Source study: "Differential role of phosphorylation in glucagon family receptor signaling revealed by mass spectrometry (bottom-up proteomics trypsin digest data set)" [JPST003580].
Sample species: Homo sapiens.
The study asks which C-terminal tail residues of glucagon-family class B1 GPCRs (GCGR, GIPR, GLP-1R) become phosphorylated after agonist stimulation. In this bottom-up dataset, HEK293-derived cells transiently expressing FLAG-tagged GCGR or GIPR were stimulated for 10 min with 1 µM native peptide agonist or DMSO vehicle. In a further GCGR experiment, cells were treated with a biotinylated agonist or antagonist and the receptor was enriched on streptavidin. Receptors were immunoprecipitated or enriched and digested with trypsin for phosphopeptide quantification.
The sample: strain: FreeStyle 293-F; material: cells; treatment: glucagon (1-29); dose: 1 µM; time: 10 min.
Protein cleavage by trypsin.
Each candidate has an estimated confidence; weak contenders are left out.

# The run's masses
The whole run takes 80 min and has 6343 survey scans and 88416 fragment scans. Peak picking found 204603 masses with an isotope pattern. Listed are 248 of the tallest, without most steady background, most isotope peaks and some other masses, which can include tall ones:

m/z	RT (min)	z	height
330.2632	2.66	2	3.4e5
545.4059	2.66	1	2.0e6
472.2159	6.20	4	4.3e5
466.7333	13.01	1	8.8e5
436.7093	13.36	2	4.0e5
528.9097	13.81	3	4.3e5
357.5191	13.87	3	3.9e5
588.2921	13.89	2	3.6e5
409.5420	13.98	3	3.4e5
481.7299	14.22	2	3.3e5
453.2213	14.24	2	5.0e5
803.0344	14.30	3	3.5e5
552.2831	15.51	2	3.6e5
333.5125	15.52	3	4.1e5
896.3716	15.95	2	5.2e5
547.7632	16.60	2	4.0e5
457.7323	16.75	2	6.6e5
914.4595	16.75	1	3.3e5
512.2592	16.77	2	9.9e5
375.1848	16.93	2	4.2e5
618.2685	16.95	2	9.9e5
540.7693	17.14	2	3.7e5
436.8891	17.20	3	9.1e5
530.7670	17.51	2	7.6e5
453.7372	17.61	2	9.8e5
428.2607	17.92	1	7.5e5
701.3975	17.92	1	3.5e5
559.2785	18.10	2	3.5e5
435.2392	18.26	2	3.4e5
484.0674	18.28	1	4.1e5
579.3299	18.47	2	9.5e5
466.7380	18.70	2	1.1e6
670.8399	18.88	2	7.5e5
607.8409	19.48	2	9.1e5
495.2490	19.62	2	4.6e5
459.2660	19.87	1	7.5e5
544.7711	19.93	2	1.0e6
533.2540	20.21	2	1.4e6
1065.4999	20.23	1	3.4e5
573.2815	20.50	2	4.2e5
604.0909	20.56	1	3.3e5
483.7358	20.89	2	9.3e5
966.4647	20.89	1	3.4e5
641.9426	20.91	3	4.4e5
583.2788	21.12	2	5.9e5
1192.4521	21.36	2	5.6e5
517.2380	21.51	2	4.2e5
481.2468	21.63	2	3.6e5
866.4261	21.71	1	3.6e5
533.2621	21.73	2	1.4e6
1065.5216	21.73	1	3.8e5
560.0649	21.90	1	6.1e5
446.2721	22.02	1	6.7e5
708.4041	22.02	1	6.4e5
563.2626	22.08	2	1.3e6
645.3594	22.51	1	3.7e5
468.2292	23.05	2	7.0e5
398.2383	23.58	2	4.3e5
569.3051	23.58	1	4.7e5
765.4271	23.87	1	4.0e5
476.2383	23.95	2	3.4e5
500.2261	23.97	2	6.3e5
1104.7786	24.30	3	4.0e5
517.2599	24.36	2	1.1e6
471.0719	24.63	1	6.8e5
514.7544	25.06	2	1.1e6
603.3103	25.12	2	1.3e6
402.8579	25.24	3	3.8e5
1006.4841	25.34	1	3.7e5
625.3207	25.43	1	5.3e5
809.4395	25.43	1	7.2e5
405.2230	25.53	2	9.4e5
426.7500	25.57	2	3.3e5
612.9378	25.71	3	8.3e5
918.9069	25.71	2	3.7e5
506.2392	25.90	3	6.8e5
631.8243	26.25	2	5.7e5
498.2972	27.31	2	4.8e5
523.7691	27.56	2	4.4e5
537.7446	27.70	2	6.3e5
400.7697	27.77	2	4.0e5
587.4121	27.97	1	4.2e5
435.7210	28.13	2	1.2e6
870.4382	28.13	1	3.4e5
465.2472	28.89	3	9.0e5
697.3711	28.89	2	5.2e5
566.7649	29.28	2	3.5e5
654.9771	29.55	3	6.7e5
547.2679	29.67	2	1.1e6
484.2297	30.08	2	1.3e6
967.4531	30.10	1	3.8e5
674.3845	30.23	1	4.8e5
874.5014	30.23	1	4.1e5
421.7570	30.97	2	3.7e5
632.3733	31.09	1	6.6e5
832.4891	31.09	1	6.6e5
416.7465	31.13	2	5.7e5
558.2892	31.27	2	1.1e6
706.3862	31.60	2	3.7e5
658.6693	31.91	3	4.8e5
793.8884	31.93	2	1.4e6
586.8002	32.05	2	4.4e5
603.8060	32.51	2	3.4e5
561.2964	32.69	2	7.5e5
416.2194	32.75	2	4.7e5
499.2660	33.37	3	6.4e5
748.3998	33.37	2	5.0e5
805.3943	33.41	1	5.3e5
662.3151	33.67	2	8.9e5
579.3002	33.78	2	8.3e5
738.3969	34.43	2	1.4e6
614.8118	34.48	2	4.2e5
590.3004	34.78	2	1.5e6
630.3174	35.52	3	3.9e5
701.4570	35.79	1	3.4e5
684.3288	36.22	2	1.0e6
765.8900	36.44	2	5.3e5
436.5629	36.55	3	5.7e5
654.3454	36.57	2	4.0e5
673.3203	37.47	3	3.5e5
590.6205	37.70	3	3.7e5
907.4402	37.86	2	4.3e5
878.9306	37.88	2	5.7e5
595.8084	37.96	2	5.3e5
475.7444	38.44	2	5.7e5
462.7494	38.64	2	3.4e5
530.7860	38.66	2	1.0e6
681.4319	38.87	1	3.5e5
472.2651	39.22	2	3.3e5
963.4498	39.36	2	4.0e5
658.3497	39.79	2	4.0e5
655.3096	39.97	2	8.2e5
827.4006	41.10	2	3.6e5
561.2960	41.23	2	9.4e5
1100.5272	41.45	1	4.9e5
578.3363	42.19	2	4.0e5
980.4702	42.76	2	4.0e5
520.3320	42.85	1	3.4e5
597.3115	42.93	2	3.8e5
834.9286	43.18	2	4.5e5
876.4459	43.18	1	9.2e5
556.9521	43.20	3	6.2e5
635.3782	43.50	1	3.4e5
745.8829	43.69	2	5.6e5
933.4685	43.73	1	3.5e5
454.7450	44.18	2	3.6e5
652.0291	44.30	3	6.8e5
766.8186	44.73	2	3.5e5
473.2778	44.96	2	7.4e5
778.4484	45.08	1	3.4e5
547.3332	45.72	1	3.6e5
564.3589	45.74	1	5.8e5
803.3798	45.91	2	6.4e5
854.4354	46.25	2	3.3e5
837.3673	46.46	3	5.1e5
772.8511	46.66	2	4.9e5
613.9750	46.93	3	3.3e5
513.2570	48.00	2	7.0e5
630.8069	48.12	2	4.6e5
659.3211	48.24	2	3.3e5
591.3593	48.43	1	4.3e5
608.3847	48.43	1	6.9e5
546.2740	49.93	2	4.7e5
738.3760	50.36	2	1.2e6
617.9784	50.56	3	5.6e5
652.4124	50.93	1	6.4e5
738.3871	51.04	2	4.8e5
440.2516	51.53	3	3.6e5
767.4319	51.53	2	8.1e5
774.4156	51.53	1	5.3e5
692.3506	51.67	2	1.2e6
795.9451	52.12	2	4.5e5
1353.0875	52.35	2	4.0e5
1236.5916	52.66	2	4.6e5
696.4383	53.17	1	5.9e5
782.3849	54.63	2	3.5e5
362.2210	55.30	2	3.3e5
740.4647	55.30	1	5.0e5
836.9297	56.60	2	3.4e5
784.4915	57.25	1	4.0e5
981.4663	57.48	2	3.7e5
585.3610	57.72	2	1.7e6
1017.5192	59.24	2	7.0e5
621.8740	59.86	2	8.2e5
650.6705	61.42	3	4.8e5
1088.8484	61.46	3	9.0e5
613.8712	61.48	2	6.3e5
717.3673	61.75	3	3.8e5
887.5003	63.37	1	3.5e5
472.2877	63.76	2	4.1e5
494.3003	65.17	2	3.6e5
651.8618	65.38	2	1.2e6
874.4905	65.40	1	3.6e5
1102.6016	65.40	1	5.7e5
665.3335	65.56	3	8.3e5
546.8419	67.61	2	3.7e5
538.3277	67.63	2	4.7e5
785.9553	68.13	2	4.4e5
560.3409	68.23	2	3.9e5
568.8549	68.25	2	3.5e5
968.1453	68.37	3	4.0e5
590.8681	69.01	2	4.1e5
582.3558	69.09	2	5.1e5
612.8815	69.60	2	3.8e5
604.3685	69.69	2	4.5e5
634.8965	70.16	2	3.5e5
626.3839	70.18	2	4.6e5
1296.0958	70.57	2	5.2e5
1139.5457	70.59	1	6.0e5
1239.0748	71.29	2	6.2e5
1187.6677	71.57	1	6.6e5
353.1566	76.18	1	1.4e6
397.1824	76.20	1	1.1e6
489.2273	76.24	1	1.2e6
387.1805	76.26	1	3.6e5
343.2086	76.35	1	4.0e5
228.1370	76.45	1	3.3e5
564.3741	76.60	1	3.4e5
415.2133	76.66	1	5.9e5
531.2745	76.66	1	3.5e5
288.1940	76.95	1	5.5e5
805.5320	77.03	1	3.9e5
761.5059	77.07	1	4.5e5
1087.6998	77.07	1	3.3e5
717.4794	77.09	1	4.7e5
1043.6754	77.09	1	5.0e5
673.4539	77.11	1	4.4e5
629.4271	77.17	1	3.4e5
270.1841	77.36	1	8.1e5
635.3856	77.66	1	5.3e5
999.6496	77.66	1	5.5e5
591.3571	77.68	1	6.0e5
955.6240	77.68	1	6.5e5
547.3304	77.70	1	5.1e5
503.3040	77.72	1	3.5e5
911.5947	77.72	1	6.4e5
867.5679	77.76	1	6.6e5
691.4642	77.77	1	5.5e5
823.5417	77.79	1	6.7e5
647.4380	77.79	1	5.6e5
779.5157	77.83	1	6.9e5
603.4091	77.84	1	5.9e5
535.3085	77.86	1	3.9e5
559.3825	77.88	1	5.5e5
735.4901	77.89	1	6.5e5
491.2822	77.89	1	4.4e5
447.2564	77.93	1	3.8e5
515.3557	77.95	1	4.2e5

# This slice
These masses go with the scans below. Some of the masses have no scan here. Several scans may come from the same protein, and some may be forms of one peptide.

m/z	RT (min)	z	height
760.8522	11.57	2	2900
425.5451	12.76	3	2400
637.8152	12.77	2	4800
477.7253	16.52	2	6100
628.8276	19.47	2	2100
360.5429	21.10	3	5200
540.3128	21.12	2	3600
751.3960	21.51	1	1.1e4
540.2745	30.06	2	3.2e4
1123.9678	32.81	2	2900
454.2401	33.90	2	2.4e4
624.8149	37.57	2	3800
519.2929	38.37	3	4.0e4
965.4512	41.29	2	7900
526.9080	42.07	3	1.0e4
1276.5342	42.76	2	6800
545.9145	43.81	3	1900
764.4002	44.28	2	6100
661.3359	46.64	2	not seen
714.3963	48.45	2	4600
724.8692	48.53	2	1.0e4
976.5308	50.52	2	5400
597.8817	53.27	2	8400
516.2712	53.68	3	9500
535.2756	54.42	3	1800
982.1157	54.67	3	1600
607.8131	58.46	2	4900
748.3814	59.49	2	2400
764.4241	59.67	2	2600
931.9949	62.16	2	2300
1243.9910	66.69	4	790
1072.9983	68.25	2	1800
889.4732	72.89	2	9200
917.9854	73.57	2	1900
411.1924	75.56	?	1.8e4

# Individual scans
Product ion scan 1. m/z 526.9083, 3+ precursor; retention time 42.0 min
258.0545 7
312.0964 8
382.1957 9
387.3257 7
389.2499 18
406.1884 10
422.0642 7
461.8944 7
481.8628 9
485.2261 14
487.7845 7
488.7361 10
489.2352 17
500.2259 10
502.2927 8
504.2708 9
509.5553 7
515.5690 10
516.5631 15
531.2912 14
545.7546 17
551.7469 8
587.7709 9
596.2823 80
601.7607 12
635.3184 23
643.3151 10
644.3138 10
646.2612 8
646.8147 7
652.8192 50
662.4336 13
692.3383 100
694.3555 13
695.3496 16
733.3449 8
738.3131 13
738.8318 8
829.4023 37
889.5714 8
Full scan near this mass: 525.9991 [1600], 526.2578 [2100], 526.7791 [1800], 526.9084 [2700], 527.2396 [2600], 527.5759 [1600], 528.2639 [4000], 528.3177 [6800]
Potential peptides: {"NC(cam)LTNFHGMDLTR": "99%"}
From: Small ribosomal subunit protein eS1 (RPS3A, P61247)
Labelled peaks: 258.0545 [b2-17] | 389.2499 [y3] | 488.7361 [y8^2+] | 500.2259 [internal-TNFH] | 504.2708 [y4] | 545.7546 [y9^2+] | 587.7709 [y10-17^2+] | 596.2823 [y10^2+] | 635.3184 [y5] | 644.3138 [y11-17^2+] | 652.8192 [y11^2+] | 692.3383 [y6] | 829.4023 [y7]

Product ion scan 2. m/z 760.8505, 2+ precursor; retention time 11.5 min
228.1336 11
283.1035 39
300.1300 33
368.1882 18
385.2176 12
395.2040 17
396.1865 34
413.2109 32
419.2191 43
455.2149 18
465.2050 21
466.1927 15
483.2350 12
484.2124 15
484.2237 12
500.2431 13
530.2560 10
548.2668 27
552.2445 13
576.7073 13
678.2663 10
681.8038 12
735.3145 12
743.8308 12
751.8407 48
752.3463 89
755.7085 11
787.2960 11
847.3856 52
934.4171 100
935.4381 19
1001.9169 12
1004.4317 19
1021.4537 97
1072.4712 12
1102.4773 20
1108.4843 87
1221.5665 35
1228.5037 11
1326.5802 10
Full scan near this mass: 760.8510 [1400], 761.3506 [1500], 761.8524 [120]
Potential peptides: {"QGNLSSSGNQEGSQK": "99%"}
From: Filaggrin-2 (FLG2, Q5D862), a common contaminant
Labelled peaks: 228.1336 [internal-NL] | 283.1035 [b3-17] | 300.1300 [b3] | 385.2176 [a4] | 395.2040 [b4-18] | 396.1865 [b4-17] | 413.2109 [b4] | 419.2191 [y4] | 500.2431 [b5] | 530.2560 [y5-18] | 548.2668 [y5] | 751.8407 [precursor-18^2+] | 752.3463 [precursor-17^2+] | 847.3856 [y8] | 934.4171 [y9] | 1004.4317 [y10-17] | 1021.4537 [y10] | 1102.4773 [b11] | 1108.4843 [y11] | 1221.5665 [y12] | 1228.5037 [b13-18]

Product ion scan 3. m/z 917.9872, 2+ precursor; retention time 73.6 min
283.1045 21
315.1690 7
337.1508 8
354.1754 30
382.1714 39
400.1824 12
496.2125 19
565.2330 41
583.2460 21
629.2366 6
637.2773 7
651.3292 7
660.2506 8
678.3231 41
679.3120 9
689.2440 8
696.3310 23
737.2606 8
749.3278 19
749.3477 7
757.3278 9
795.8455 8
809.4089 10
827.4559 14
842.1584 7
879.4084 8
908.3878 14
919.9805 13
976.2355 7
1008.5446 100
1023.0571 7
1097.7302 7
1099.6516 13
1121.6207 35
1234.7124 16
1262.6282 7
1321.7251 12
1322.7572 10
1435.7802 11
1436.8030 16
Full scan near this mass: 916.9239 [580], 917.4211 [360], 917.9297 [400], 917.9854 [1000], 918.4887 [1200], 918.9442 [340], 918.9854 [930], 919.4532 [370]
Potential peptides: unknown

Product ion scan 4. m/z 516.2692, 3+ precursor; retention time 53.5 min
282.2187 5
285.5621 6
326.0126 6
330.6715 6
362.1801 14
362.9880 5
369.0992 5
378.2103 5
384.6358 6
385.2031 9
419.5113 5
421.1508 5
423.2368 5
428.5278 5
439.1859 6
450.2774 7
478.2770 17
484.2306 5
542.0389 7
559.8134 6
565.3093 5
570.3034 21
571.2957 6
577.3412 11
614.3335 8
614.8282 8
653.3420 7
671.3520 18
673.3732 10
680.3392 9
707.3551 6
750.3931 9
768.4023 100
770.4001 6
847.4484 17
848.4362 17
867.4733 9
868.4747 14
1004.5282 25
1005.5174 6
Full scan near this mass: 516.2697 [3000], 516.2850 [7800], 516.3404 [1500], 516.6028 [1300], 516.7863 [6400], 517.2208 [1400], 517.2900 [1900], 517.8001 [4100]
Potential peptides: {"SDVQIHVPTFTFR": "99%"}
From: Interferon-inducible double-stranded RNA-dependent protein kinase activator A (PRKRA, O75569)
Labelled peaks: 423.2368 [y3] | 478.2770 [internal-VQIH] | 570.3034 [y4] | 614.3335 [y10-18^2+] | 614.8282 [y10-17^2+] | 653.3420 [y5-18] | 671.3520 [y5] | 680.3392 [b6] | 750.3931 [y6-18] | 768.4023 [y6] | 867.4733 [y7] | 1004.5282 [y8]

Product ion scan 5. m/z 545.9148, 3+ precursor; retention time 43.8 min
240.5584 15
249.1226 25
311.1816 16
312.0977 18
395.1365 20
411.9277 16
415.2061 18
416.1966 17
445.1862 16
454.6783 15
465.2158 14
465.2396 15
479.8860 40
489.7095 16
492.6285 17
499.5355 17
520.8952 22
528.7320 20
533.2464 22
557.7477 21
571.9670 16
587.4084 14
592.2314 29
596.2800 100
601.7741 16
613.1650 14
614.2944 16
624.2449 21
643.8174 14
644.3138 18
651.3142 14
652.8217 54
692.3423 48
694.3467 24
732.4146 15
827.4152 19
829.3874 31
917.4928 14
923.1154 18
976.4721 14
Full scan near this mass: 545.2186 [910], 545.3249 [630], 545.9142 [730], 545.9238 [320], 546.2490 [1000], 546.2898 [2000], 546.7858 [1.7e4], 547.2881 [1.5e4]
Compared with scan 1, this peptide measures about 57.02 Da heavier. Shared peaks include scan 1's y6, y7, y10^2+ and y11^2+.
Potential peptides: {"(cam)-NC(cam)LTNFHGMDLTR": "85%"}
From: Small ribosomal subunit protein eS1 (RPS3A, P61247)
Labelled peaks: 415.2061 [y7^2+] | 445.1862 [b3] | 596.2800 [y10^2+] | 624.2449 [b10^2+] | 643.8174 [y11-18^2+] | 644.3138 [y11-17^2+] | 652.8217 [y11^2+] | 692.3423 [y6] | 829.3874 [y7] | 976.4721 [y8]

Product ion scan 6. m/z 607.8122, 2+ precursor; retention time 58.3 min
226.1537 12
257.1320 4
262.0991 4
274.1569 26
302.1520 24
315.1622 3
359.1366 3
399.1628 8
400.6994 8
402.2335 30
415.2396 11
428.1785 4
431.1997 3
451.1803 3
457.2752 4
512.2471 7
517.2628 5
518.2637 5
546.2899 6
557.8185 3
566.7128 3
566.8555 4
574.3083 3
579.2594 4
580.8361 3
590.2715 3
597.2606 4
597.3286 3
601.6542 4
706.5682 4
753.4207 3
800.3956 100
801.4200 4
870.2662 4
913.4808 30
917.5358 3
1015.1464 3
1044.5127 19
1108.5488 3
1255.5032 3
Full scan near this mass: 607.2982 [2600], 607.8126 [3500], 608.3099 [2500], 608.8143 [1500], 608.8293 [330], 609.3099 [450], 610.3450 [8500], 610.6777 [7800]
Potential peptides: {"(cam)-IMLPWDPTGK": "85%"}
From: Small ribosomal subunit protein uS3 (RPS3, P23396)
Labelled peaks: 274.1569 [a2] | 302.1520 [b2] | 399.1628 [internal-PWD] | 400.6994 [y7^2+] | 402.2335 [y4] | 415.2396 [b3] | 512.2471 [internal-LPWD] | 517.2628 [y5] | 800.3956 [y7] | 913.4808 [y8] | 1044.5127 [y9]

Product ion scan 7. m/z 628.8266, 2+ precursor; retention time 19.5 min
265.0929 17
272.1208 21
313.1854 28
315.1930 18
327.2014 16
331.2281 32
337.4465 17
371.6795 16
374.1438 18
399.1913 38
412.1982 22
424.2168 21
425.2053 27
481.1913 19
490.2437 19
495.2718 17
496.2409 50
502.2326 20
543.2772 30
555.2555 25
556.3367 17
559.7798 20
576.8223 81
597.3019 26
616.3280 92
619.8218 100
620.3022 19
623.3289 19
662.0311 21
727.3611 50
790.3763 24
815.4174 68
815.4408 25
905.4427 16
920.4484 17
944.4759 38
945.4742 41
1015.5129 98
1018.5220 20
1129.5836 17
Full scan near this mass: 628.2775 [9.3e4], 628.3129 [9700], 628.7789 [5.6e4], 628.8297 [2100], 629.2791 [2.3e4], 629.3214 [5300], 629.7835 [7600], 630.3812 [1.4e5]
Potential peptides: {"QLAEAQPEATAK": "90%"}
From: Stalled ribosome sensor GCN1 (GCN1, Q92616)
Labelled peaks: 272.1208 [internal-AEA] | 313.1854 [b3] | 424.2168 [b4-18] | 425.2053 [b4-17] | 496.2409 [b5-17] | 616.3280 [y6] | 619.8218 [precursor-18^2+] | 620.3022 [precursor-17^2+] | 727.3611 [y7-17] | 815.4174 [y8] | 920.4484 [b9-18] | 944.4759 [y9] | 945.4742 [y9 isotope] | 1015.5129 [y10]

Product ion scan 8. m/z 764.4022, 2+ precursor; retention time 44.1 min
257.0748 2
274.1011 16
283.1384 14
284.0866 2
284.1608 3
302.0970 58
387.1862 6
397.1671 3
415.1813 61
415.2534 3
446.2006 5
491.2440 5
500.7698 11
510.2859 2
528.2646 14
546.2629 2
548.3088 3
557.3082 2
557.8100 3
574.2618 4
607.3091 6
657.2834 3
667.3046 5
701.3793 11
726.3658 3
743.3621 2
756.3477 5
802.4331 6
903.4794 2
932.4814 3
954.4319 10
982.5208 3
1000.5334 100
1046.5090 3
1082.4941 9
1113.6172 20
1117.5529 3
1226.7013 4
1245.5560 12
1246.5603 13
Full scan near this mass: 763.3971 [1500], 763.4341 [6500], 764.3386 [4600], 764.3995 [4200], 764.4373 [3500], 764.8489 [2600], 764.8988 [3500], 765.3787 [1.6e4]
Potential peptides: {"(cam)-DEILPTTPISEQK": "70%"}
From: Small ribosomal subunit protein uS3 (RPS3, P23396), if the peptide is right
Labelled peaks: 274.1011 [a2] | 284.0866 [b2-18] | 302.0970 [b2] | 387.1862 [a3] | 397.1671 [b3-18] | 415.1813 [b3] | 491.2440 [y4] | 500.7698 [y9^2+] | 528.2646 [b4] | 548.3088 [y10-18^2+] | 557.3082 [y10^2+] | 557.8100 [y10^2+ isotope] | 607.3091 [b5-18] | 701.3793 [y6] | 726.3658 [b6] | 802.4331 [y7] | 903.4794 [y8] | 982.5208 [y9-18] | 1000.5334 [y9] | 1113.6172 [y10] | 1226.7013 [y11]

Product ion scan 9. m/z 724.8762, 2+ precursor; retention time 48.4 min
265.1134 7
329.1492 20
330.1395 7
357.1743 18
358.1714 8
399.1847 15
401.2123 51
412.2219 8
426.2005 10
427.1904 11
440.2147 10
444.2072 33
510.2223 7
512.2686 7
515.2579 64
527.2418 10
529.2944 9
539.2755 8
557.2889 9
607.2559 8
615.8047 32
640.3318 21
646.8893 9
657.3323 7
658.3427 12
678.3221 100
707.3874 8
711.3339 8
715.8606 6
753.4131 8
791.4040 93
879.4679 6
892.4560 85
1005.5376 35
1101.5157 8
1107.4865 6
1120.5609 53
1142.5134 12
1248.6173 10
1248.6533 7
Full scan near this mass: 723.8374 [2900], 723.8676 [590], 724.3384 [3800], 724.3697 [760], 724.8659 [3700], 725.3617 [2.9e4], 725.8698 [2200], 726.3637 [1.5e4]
Potential peptides: {"SLQDLTLYNPER": "99%"}
From: Insulin-like growth factor 2 mRNA-binding protein 1 (IGF2BP1, Q9NZI8)
Labelled peaks: 357.1743 [internal-LQD] | 401.2123 [y3] | 426.2005 [b4-18] | 427.1904 [b4-17] | 444.2072 [b4] | 515.2579 [y4] | 529.2944 [a5] | 539.2755 [b5-18] | 557.2889 [b5] | 615.8047 [y10-18^2+] | 640.3318 [b6-18] | 658.3427 [b6] | 678.3221 [y5] | 715.8606 [precursor-18^2+] | 753.4131 [b7-18] | 791.4040 [y6] | 892.4560 [y7] | 1005.5376 [y8] | 1120.5609 [y9] | 1248.6173 [y10]

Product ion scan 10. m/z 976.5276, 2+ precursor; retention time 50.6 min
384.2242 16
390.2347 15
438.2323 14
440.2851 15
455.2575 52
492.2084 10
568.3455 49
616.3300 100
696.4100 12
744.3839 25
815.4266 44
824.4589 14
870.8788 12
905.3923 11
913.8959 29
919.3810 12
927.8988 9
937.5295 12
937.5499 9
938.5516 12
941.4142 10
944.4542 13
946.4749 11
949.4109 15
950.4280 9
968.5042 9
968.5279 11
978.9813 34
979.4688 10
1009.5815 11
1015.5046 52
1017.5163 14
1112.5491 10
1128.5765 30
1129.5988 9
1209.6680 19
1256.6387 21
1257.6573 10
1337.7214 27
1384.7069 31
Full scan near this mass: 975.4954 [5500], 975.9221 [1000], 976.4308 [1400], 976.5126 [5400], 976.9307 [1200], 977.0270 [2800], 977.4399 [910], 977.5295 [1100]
Compared with scan 7, the neutral mass is about 695.40 Da heavier. Recurring here: that scan's y6, y8, y9 and y10.
Potential peptides: {"ALQAAIQQLAEAQPEATAK": "99%"}
From: Stalled ribosome sensor GCN1 (GCN1, Q92616)
Labelled peaks: 384.2242 [b4] | 390.2347 [y4] | 438.2323 [b5-17] | 455.2575 [b5] | 568.3455 [b6] | 616.3300 [y6] | 696.4100 [b7] | 744.3839 [y7] | 815.4266 [y8] | 824.4589 [b8] | 937.5499 [b9] | 944.4542 [y9] | 1015.5046 [y10] | 1128.5765 [y11] | 1256.6387 [y12] | 1384.7069 [y13]

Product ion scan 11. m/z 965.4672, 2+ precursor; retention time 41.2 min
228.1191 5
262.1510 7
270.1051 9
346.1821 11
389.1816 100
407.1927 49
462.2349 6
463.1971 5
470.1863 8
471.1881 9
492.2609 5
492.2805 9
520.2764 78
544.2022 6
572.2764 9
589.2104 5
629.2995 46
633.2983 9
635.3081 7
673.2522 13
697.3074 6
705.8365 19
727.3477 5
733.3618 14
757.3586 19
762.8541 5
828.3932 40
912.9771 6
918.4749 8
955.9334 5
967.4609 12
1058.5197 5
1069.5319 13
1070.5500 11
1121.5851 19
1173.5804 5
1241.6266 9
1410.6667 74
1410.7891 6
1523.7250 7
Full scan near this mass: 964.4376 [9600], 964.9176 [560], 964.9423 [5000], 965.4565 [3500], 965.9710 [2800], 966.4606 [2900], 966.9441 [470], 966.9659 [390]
Potential peptides: {"(cam)-VSYIPDEQIAQGPENGR": "75%"}
From: Insulin-like growth factor 2 mRNA-binding protein 1 (IGF2BP1, Q9NZI8), if the peptide is right
Labelled peaks: 346.1821 [y3] | 389.1816 [b3-18] | 407.1927 [b3] | 462.2349 [y9-18^2+] | 470.1863 [internal-PDEQ] | 492.2805 [a4] | 520.2764 [b4] | 572.2764 [y5] | 629.2995 [y6] | 697.3074 [y13-17^2+] | 705.8365 [y13^2+] | 757.3586 [y7] | 828.3932 [y8] | 1069.5319 [y10] | 1173.5804 [b10] | 1410.6667 [y13] | 1523.7250 [y14]

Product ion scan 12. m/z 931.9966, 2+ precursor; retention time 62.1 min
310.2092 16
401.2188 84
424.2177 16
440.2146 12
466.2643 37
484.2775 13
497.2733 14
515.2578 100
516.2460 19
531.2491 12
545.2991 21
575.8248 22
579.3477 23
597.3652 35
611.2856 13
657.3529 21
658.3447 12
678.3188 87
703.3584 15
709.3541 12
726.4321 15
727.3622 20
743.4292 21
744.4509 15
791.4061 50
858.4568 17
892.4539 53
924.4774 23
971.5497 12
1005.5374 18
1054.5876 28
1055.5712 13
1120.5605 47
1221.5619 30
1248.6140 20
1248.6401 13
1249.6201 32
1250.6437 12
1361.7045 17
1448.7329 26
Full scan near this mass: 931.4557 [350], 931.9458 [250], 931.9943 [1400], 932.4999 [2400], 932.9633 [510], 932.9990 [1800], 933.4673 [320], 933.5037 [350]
Compared with scan 9, this peptide measures about 414.24 Da heavier. The peaks in common include scan 9's y3, y4, y5, y6, y7, y8, y9 and y10. Moved by the same mass: that scan's b4 to 858.4568 (b8 here), b5 to 971.5497 (b9 here).
Potential peptides: {"ITISSLQDLTLYNPER": "99%"}
From: Insulin-like growth factor 2 mRNA-binding protein 1 (IGF2BP1, Q9NZI8)
Labelled peaks: 310.2092 [b3-18] | 401.2188 [y3] | 484.2775 [b5-18] | 515.2578 [y4] | 597.3652 [b6-18] | 678.3188 [y5] | 743.4292 [b7] | 791.4061 [y6] | 858.4568 [b8] | 892.4539 [y7] | 971.5497 [b9] | 1005.5374 [y8] | 1054.5876 [b10-18] | 1055.5712 [b10-17] | 1120.5605 [y9] | 1248.6140 [y10] | 1361.7045 [y11] | 1448.7329 [y12]

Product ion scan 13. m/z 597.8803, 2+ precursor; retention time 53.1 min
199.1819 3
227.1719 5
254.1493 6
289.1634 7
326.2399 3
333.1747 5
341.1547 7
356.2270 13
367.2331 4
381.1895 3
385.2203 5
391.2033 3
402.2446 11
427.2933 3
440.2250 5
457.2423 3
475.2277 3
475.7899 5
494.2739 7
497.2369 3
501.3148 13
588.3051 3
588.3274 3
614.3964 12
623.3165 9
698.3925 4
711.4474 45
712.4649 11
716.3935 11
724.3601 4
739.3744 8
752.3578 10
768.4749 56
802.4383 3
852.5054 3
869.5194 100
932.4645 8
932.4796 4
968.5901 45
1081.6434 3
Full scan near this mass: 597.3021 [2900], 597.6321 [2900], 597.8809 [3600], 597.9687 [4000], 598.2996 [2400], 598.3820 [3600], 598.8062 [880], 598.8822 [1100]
Potential peptides: {"LLVTGPLVLNR": "99%"}
From: Large ribosomal subunit protein eL6 (RPL6, Q02878)
Labelled peaks: 199.1819 [a2] | 227.1719 [b2] | 289.1634 [y2] | 326.2399 [b3] | 356.2270 [y6^2+] | 367.2331 [internal-GPLV] | 385.2203 [y3-17] | 402.2446 [y3] | 427.2933 [b4] | 475.7899 [y9-18^2+] | 501.3148 [y4] | 614.3964 [y5] | 711.4474 [y6] | 768.4749 [y7] | 852.5054 [y8-17] | 869.5194 [y8] | 968.5901 [y9]

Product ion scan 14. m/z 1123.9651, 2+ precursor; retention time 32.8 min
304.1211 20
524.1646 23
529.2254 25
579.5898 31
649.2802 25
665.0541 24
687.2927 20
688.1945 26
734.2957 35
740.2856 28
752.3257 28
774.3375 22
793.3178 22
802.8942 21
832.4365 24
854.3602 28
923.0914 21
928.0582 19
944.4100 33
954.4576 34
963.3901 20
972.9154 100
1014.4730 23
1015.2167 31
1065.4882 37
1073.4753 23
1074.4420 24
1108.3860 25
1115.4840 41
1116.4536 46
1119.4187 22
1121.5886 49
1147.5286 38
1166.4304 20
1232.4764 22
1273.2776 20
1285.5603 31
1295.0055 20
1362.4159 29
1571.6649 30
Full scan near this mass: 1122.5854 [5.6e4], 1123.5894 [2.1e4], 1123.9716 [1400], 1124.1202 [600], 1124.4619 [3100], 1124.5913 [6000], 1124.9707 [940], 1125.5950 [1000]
Potential peptides: {"(cam)-NMGGPYGGGNYGPGGSGGSGGYGGR": "25%"}
From: Heterogeneous nuclear ribonucleoproteins A2/B1 (HNRNPA2B1, P22626), if the peptide is right
Labelled peaks: 734.2957 [b7] | 944.4100 [y22^2+] | 972.9154 [y23^2+] | 1065.4882 [y13] | 1285.5603 [y15]

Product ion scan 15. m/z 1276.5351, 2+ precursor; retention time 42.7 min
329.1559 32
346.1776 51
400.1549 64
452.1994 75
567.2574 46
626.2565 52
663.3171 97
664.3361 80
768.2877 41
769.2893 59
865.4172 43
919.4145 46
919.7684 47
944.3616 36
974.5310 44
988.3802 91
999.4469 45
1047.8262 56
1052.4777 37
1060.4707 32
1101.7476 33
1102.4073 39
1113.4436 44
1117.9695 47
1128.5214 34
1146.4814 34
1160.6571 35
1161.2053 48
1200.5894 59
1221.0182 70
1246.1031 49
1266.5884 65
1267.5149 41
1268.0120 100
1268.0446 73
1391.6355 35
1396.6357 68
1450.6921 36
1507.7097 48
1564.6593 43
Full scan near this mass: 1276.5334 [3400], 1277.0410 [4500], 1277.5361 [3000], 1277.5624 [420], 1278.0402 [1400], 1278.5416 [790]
Potential peptides: none found

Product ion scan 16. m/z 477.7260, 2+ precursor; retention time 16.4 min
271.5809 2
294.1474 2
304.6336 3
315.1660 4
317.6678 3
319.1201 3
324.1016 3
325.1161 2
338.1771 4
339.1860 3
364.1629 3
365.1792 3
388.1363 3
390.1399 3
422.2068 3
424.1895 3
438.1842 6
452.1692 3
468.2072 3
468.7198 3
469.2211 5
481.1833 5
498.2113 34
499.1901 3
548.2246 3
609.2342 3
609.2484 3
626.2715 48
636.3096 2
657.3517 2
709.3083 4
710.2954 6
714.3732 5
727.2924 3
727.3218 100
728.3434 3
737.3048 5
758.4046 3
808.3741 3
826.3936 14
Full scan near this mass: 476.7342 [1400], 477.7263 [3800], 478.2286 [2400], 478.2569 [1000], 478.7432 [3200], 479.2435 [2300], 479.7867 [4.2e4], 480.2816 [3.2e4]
Potential peptides: {"GAVTQC(cam)YR": "99%"}
From: Large ribosomal subunit protein eL20 (RPL18A, Q02543)
Labelled peaks: 324.1016 [internal-C(cam)Y] | 338.1771 [y2] | 364.1629 [y5^2+] | 468.7198 [precursor-18^2+] | 469.2211 [precursor-17^2+] | 481.1833 [y3-17] | 498.2113 [y3] | 609.2484 [y4-17] | 626.2715 [y4] | 709.3083 [y5-18] | 710.2954 [y5-17] | 727.3218 [y5] | 808.3741 [y6-18] | 826.3936 [y6]

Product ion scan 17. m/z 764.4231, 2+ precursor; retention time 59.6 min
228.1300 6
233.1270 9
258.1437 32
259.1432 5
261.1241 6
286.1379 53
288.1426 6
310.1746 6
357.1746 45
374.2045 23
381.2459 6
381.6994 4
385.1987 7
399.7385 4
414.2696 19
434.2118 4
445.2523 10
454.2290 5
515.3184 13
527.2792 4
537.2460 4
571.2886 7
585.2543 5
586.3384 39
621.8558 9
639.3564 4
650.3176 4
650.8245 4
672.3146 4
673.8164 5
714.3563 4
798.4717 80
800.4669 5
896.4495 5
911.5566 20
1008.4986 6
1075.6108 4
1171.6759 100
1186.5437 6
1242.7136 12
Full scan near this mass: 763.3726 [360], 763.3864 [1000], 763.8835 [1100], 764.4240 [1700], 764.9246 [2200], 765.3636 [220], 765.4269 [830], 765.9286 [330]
Potential peptides: {"(cam)-DLAPYLPSVTPGLK": "75%"}
From: Stalled ribosome sensor GCN1 (GCN1, Q92616), if the peptide is right
Labelled peaks: 233.1270 [internal-PY-28] | 258.1437 [a2] | 261.1241 [internal-PY] | 286.1379 [b2] | 357.1746 [b3] | 374.2045 [internal-PYL] | 399.7385 [y8^2+] | 414.2696 [y4] | 454.2290 [b4] | 515.3184 [y5] | 586.3384 [y11^2+] | 621.8558 [y12^2+] | 798.4717 [y8] | 896.4495 [b8-18] | 911.5566 [y9] | 1171.6759 [y11] | 1242.7136 [y12]

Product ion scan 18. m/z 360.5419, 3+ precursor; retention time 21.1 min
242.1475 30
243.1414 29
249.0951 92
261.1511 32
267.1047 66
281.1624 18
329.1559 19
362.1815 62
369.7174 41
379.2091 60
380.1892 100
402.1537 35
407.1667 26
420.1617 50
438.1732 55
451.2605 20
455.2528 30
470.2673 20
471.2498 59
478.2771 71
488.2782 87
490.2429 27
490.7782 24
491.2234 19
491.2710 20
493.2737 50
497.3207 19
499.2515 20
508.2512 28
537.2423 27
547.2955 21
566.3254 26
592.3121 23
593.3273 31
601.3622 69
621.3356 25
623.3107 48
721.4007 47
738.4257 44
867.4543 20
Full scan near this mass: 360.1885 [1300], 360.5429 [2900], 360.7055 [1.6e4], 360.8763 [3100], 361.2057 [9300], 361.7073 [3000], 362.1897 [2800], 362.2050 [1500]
Potential peptides: {"VIEHIQVNK": "90%"}
From: Large ribosomal subunit protein uL22 (RPL17, P18621)
Labelled peaks: 243.1414 [y2-18] | 261.1511 [y2] | 362.1815 [internal-IEH-18] | 369.7174 [y6^2+] | 379.2091 [internal-HIQ] | 380.1892 [internal-IEH] | 470.2673 [y4-18] | 471.2498 [y4-17] | 478.2771 [internal-HIQV] | 488.2782 [y4] | 490.7782 [y8^2+] | 493.2737 [internal-IEHI] | 508.2512 [internal-EHIQ] | 601.3622 [y5] | 721.4007 [y6-17] | 738.4257 [y6] | 867.4543 [y7]

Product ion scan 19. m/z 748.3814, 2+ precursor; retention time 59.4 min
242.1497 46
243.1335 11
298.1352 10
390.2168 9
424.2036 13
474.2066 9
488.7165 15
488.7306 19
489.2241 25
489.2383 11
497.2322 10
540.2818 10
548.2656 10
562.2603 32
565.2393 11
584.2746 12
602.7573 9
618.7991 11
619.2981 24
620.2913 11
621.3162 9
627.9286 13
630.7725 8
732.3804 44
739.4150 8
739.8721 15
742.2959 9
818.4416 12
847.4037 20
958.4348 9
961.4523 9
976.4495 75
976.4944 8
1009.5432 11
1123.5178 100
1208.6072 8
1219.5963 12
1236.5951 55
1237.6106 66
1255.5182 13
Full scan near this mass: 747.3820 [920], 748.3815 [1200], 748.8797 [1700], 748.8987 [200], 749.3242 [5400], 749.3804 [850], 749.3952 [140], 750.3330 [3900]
Potential peptides: {"HPAGQQLDEFLQL": "99%"}
From: MMS19 nucleotide excision repair protein homolog (MMS19, Q96T76)
Labelled peaks: 242.1497 [y2-18] | 243.1335 [y2-17] | 424.2036 [b8^2+] | 474.2066 [b5-17] | 488.7306 [b9^2+] | 562.2603 [b10^2+] | 618.7991 [b11^2+] | 619.2981 [b6] | 732.3804 [b7] | 739.8721 [precursor-17^2+] | 847.4037 [b8] | 958.4348 [b9-18] | 976.4495 [b9] | 1123.5178 [b10] | 1208.6072 [a11] | 1219.5963 [b11-17] | 1236.5951 [b11]

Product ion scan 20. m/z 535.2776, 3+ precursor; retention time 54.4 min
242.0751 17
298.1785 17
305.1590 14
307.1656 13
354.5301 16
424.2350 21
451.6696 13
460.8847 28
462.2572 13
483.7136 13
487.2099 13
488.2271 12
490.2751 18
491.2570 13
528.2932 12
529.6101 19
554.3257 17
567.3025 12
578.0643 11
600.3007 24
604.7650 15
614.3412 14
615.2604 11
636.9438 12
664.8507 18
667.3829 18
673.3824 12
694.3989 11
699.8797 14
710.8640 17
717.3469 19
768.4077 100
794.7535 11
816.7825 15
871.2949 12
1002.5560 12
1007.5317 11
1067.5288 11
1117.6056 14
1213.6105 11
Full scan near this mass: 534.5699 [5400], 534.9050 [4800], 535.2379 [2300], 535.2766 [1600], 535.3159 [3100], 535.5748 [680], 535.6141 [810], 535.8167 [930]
Potential peptides: not identified

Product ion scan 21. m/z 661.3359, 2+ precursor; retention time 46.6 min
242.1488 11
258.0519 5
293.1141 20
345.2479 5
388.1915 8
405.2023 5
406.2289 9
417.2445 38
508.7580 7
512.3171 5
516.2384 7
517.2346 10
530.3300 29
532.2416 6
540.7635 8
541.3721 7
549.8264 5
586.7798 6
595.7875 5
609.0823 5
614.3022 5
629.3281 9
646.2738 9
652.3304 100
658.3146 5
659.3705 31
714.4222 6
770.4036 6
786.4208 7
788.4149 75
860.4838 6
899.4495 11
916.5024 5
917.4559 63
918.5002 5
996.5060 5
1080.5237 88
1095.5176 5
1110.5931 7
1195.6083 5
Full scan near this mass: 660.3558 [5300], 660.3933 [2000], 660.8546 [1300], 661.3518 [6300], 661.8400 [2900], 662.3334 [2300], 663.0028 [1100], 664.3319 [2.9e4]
Potential peptides: {"QLYEEEIREL": "99%"}
From: Keratin, type II cytoskeletal 8 (KRT8, P05787) (or a close relative)
Labelled peaks: 242.1488 [b2] | 293.1141 [internal-YE] | 417.2445 [y3] | 512.3171 [y4-18] | 517.2346 [b4-17] | 530.3300 [y4] | 540.7635 [y8^2+] | 586.7798 [b9-18^2+] | 595.7875 [b9^2+] | 646.2738 [b5-17] | 652.3304 [precursor-18^2+] | 659.3705 [y5] | 770.4036 [y6-18] | 788.4149 [y6] | 899.4495 [y7-18] | 917.4559 [y7] | 1080.5237 [y8]

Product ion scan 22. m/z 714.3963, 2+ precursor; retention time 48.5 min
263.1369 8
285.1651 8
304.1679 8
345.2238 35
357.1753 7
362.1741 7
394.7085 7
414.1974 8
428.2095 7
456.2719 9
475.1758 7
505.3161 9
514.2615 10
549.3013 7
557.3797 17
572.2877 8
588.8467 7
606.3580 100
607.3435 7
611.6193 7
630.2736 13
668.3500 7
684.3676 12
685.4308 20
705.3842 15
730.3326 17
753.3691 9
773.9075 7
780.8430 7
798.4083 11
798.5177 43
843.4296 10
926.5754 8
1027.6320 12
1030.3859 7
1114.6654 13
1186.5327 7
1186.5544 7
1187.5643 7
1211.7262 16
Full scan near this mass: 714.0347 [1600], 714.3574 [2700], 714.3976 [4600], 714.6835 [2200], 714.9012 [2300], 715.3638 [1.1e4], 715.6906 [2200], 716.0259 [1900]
Potential peptides: {"TDPSTQLQLVGIR": "99%"}
From: MMS19 nucleotide excision repair protein homolog (MMS19, Q96T76)
Labelled peaks: 345.2238 [y3] | 414.1974 [internal-PSTQ] | 505.3161 [y9-18^2+] | 557.3797 [y5] | 606.3580 [y11^2+] | 630.2736 [b6] | 685.4308 [y6] | 705.3842 [precursor-18^2+] | 798.5177 [y7] | 926.5754 [y8] | 1027.6320 [y9] | 1114.6654 [y10] | 1211.7262 [y11]

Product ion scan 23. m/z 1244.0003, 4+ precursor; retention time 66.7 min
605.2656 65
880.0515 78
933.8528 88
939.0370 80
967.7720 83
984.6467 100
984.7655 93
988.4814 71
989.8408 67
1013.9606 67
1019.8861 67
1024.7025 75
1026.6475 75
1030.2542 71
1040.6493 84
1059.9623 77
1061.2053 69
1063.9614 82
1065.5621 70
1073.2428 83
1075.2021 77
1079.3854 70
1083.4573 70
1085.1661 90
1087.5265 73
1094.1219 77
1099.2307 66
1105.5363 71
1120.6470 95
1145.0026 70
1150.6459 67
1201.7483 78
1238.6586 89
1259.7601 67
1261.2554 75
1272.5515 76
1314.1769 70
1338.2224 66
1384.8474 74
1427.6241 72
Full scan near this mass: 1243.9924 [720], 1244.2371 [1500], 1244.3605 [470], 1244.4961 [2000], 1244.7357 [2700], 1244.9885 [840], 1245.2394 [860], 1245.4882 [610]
Potential peptides: not identified

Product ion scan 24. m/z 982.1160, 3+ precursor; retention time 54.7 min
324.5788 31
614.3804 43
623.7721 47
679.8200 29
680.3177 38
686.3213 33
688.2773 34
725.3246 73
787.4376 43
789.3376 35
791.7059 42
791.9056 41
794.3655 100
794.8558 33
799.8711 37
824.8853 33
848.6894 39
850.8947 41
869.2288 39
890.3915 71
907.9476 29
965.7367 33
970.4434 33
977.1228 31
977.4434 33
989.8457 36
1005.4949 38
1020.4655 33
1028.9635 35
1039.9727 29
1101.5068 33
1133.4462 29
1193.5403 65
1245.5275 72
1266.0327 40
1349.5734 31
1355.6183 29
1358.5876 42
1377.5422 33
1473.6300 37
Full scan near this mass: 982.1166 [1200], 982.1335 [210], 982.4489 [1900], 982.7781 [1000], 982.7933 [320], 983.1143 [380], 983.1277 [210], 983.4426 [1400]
Potential peptides: {"VITNFDSGHDTDGNLIIDEYYDNTGR": "60%"}
From: Protein-glutamine gamma-glutamyltransferase 5 (TGM5, O43548), if the peptide is right
Labelled peaks: 679.8200 [y11^2+] | 680.3177 [y11^2+ isotope] | 725.3246 [y6] | 1020.4655 [b19-17^2+] | 1028.9635 [b19^2+] | 1101.5068 [b20-18^2+] | 1245.5275 [y10] | 1473.6300 [b14]

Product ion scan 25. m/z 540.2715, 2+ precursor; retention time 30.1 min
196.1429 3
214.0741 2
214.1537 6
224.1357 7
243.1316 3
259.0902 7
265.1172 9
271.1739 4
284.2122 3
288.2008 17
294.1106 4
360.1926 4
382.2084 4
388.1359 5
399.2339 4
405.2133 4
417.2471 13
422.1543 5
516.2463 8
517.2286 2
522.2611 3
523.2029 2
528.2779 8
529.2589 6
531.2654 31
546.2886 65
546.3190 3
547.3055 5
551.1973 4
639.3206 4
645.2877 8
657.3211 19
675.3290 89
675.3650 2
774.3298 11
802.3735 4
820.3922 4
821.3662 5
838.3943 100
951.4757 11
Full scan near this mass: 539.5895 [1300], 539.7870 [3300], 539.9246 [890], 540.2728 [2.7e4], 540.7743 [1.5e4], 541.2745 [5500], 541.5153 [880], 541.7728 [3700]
Against scan 21, the neutral mass is about 242.13 Da lighter. Moved by the same mass: that scan's y4 to 288.2008 (y2 here), y5 to 417.2471 (y3 here), y6 to 546.2886 (y4 here), y7 to 675.3290 (y5 here), y8 to 838.3943 (y6 here).
Potential peptides: {"QLYEEEIR": "99%"}
From: Keratin, type II cytoskeletal 8 (KRT8, P05787) (or a close relative)
Labelled peaks: 214.1537 [a2] | 224.1357 [b2-18] | 243.1316 [internal-EI] | 259.0902 [internal-EE] | 271.1739 [y2-17] | 288.2008 [y2] | 388.1359 [internal-EEE] | 399.2339 [y3-18] | 405.2133 [b3] | 417.2471 [y3] | 422.1543 [internal-YEE] | 516.2463 [b4-18] | 517.2286 [b4-17] | 528.2779 [y4-18] | 529.2589 [y4-17] | 531.2654 [precursor-18^2+] | 546.2886 [y4] | 551.1973 [internal-YEEE] | 645.2877 [b5-18] | 657.3211 [y5-18] | 675.3290 [y5] | 774.3298 [b6-18] | 820.3922 [y6-18] | 821.3662 [y6-17] | 838.3943 [y6] | 951.4757 [y7]

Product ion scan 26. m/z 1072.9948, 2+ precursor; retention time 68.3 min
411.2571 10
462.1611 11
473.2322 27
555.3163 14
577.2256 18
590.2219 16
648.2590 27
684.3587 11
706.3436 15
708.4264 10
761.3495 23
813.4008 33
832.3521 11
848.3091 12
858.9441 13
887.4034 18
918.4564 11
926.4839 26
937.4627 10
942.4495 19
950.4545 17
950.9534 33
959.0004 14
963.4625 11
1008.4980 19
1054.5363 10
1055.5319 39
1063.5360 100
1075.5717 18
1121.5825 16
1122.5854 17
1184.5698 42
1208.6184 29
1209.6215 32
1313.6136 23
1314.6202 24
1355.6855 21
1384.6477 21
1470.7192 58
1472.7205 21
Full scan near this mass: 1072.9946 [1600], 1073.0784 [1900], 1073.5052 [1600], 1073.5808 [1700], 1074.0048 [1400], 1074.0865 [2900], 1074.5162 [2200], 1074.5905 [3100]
Potential peptides: {"(cam)-AAFDDAIAELDTLSEESYK": "35%"}
From: 14-3-3 protein epsilon (YWHAE, P62258), if the peptide is right
Labelled peaks: 577.2256 [b5] | 648.2590 [b6] | 761.3495 [b7] | 1184.5698 [y10] | 1313.6136 [y11] | 1314.6202 [y11 isotope] | 1384.6477 [y12]

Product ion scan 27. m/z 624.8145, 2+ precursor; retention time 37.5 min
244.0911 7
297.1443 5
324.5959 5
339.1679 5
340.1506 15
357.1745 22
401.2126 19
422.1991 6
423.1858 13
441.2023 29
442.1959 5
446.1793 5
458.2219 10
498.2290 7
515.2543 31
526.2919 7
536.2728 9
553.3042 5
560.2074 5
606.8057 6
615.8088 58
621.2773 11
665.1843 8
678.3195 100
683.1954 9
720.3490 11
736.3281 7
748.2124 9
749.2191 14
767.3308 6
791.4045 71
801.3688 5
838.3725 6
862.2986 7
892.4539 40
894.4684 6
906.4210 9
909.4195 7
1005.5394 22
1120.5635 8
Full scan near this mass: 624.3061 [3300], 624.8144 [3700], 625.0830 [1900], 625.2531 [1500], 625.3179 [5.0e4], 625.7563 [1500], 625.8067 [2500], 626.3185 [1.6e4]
Relative to scan 9, the neutral mass is about 200.12 Da lighter. Shared peaks include scan 9's y3, y4, y5, y6, y7, y8 and y9. Shifted by that mass: that scan's b4 to 244.0911 (b2 here), b5 to 357.1745 (b3 here), b6 to 458.2219 (b4 here).
Potential peptides: {"QDLTLYNPER": "99%"}
From: Insulin-like growth factor 2 mRNA-binding protein 1 (IGF2BP1, Q9NZI8)
Labelled peaks: 244.0911 [b2] | 339.1679 [b3-18] | 340.1506 [b3-17] | 357.1745 [b3] | 401.2126 [y3] | 441.2023 [b4-17] | 458.2219 [b4] | 498.2290 [y4-17] | 515.2543 [y4] | 553.3042 [b5-18] | 615.8088 [precursor-18^2+] | 678.3195 [y5] | 791.4045 [y6] | 892.4539 [y7] | 1005.5394 [y8] | 1120.5635 [y9]

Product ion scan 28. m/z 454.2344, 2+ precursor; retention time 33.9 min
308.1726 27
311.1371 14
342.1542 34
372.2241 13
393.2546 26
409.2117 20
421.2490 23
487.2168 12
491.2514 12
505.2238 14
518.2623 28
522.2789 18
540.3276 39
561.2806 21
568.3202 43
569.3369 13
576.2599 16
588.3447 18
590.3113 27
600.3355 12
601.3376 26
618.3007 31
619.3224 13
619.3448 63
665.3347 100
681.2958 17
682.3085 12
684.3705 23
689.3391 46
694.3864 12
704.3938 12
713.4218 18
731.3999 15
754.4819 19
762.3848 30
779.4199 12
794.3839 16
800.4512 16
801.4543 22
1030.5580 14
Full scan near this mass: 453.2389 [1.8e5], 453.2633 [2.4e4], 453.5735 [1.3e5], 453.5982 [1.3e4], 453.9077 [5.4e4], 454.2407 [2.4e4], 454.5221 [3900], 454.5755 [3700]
Potential peptides: {"IIGHFYAS": "85%"}
From: Insulin-like growth factor 2 mRNA-binding protein 1 (IGF2BP1, Q9NZI8)
Labelled peaks: 421.2490 [b4] | 487.2168 [y4] | 540.3276 [a5] | 568.3202 [b5] | 681.2958 [y6] | 731.3999 [b6] | 794.3839 [y7]

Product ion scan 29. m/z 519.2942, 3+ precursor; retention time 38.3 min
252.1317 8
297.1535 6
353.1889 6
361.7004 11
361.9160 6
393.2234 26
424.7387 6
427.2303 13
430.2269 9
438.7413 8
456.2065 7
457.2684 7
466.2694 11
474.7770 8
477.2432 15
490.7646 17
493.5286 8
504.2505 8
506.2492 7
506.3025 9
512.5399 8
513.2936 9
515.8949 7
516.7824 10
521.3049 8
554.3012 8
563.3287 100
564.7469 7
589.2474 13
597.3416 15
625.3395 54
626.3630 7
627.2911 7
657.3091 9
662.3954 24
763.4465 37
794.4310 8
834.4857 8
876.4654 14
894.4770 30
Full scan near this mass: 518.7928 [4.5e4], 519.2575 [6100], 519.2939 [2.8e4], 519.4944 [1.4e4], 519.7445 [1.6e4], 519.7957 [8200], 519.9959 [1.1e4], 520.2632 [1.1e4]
Potential peptides: {"TARPQAPATVGLAFR": "99%"}
From: Elongin-B (ELOB, Q15370)
Labelled peaks: 297.1535 [internal-PQA] | 353.1889 [b7-17^2+] | 361.7004 [b7^2+] | 393.2234 [y3] | 438.7413 [b9-18^2+] | 457.2684 [y9-18^2+] | 466.2694 [y9^2+] | 506.3025 [y4] | 513.2936 [precursor-18^3+] | 516.7824 [b11-18^2+] | 554.3012 [b5] | 563.3287 [y5] | 597.3416 [a6] | 625.3395 [b6] | 662.3954 [y6] | 763.4465 [y7] | 834.4857 [y8] | 876.4654 [b9-18] | 894.4770 [b9]

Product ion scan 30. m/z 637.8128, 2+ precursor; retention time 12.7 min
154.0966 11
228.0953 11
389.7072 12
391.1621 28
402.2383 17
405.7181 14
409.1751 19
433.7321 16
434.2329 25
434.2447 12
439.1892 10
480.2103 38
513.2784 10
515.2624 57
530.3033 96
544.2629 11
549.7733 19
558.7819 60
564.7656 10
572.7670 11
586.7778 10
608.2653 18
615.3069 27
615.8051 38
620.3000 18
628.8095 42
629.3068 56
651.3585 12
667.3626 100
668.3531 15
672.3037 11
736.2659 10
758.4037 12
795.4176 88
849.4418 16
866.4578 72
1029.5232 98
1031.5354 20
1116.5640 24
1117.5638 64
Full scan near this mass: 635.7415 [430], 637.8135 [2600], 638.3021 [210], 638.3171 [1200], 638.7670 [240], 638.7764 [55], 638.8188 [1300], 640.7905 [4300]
Potential peptides: {"(cam)-TSYAQHQQVR": "90%"}
From: Small ribosomal subunit protein eS1 (RPS3A, P61247)
Labelled peaks: 228.0953 [b2-18] | 389.7072 [y6-17^2+] | 391.1621 [b3-18] | 402.2383 [y3] | 409.1751 [b3] | 433.7321 [y7^2+] | 480.2103 [b4] | 513.2784 [y4-17] | 515.2624 [y8^2+] | 530.3033 [y4] | 549.7733 [y9-18^2+] | 558.7819 [y9^2+] | 608.2653 [b5] | 628.8095 [precursor-18^2+] | 629.3068 [precursor-17^2+] | 667.3626 [y5] | 795.4176 [y6] | 849.4418 [y7-17] | 866.4578 [y7] | 1029.5232 [y8] | 1116.5640 [y9]

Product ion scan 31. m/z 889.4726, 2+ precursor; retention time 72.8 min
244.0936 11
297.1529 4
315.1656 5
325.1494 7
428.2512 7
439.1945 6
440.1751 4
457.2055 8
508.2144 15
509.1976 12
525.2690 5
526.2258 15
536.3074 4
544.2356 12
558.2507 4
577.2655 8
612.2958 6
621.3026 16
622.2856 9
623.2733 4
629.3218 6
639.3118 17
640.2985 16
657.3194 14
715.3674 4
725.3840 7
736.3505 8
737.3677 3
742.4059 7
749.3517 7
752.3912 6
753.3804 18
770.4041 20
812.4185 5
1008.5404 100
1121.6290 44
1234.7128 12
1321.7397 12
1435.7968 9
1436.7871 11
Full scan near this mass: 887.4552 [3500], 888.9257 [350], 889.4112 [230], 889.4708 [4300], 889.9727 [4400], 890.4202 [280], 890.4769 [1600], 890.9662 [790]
Potential peptides: {"ENVNSLLPVFEEFLK": "99%"}
From: Stalled ribosome sensor GCN1 (GCN1, Q92616)
Labelled peaks: 244.0936 [b2] | 315.1656 [a3] | 325.1494 [b3-18] | 428.2512 [internal-NSLL] | 439.1945 [b4-18] | 440.1751 [b4-17] | 457.2055 [b4] | 526.2258 [b5-18] | 536.3074 [y4] | 544.2356 [b5] | 629.3218 [a6] | 639.3118 [b6-18] | 640.2985 [b6-17] | 657.3194 [b6] | 742.4059 [a7] | 749.3517 [internal-PVFEEF] | 752.3912 [b7-18] | 753.3804 [b7-17] | 770.4041 [b7] | 812.4185 [y6] | 1008.5404 [y8] | 1121.6290 [y9] | 1234.7128 [y10] | 1321.7397 [y11]

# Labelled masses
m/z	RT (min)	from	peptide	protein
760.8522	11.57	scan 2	QGNLSSSGNQEGSQK	FLG2, a contaminant
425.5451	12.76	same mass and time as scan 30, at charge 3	(cam)-TSYAQHQQVR	RPS3A
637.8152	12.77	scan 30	(cam)-TSYAQHQQVR	RPS3A
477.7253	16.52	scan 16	GAVTQC(cam)YR	RPL18A
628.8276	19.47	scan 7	QLAEAQPEATAK	GCN1
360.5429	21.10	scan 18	VIEHIQVNK	RPL17
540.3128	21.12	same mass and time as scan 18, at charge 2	VIEHIQVNK	RPL17
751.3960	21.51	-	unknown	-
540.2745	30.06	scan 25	QLYEEEIR	KRT8 (or a close relative)
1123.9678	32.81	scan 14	(cam)-NMGGPYGGGNYGPGGSGGSGGYGGR (only a guess)	HNRNPA2B1, if the peptide is right
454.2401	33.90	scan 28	IIGHFYAS	IGF2BP1
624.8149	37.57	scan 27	QDLTLYNPER	IGF2BP1
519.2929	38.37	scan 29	TARPQAPATVGLAFR	ELOB
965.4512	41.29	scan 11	(cam)-VSYIPDEQIAQGPENGR (uncertain)	IGF2BP1, if the peptide is right
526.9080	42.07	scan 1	NC(cam)LTNFHGMDLTR	RPS3A
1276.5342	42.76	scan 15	unknown	-
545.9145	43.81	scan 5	(cam)-NC(cam)LTNFHGMDLTR	RPS3A
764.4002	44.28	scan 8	(cam)-DEILPTTPISEQK (uncertain)	RPS3, if the peptide is right
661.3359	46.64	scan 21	QLYEEEIREL	KRT8 (or a close relative)
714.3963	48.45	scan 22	TDPSTQLQLVGIR	MMS19
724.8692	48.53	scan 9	SLQDLTLYNPER	IGF2BP1
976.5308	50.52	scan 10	ALQAAIQQLAEAQPEATAK	GCN1
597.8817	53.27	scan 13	LLVTGPLVLNR	RPL6
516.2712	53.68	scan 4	SDVQIHVPTFTFR	PRKRA
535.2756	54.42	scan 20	unknown	-
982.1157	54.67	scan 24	VITNFDSGHDTDGNLIIDEYYDNTGR (uncertain)	TGM5, if the peptide is right
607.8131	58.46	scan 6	(cam)-IMLPWDPTGK	RPS3
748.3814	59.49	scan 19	HPAGQQLDEFLQL	MMS19
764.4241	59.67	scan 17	(cam)-DLAPYLPSVTPGLK (uncertain)	GCN1, if the peptide is right
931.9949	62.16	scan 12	ITISSLQDLTLYNPER	IGF2BP1
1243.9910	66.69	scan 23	unknown	-
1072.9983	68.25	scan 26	(cam)-AAFDDAIAELDTLSEESYK (only a guess)	YWHAE, if the peptide is right
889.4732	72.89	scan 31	ENVNSLLPVFEEFLK	GCN1
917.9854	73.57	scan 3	unknown	-
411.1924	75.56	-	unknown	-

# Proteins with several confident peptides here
- Scans 1, 5 and 30: 2 peptides of Small ribosomal subunit protein eS1 (RPS3A, P61247). These scans cover residues 95-107 and 153-162 of its 264 residues.
- Scans 7, 10 and 31: 3 peptides of Stalled ribosome sensor GCN1 (GCN1, Q92616). These scans cover residues 69-87 and 1290-1304 of its 2671 residues. Scan 17 may belong here too.
- Scans 9, 12, 27 and 28: 4 peptides of Insulin-like growth factor 2 mRNA-binding protein 1 (IGF2BP1, Q9NZI8). These scans cover residues 310-325 and 539-546 of its 577 residues. Scan 11 may belong here too.
- Scans 19 and 22: 2 peptides of MMS19 nucleotide excision repair protein homolog (MMS19, Q96T76). These scans cover residues 453-465 and 768-780 of its 1030 residues.
- Scans 21 and 25: 2 peptides of Keratin, type II cytoskeletal 8 (KRT8, P05787). These scans cover residues 226-235 of its 483 residues.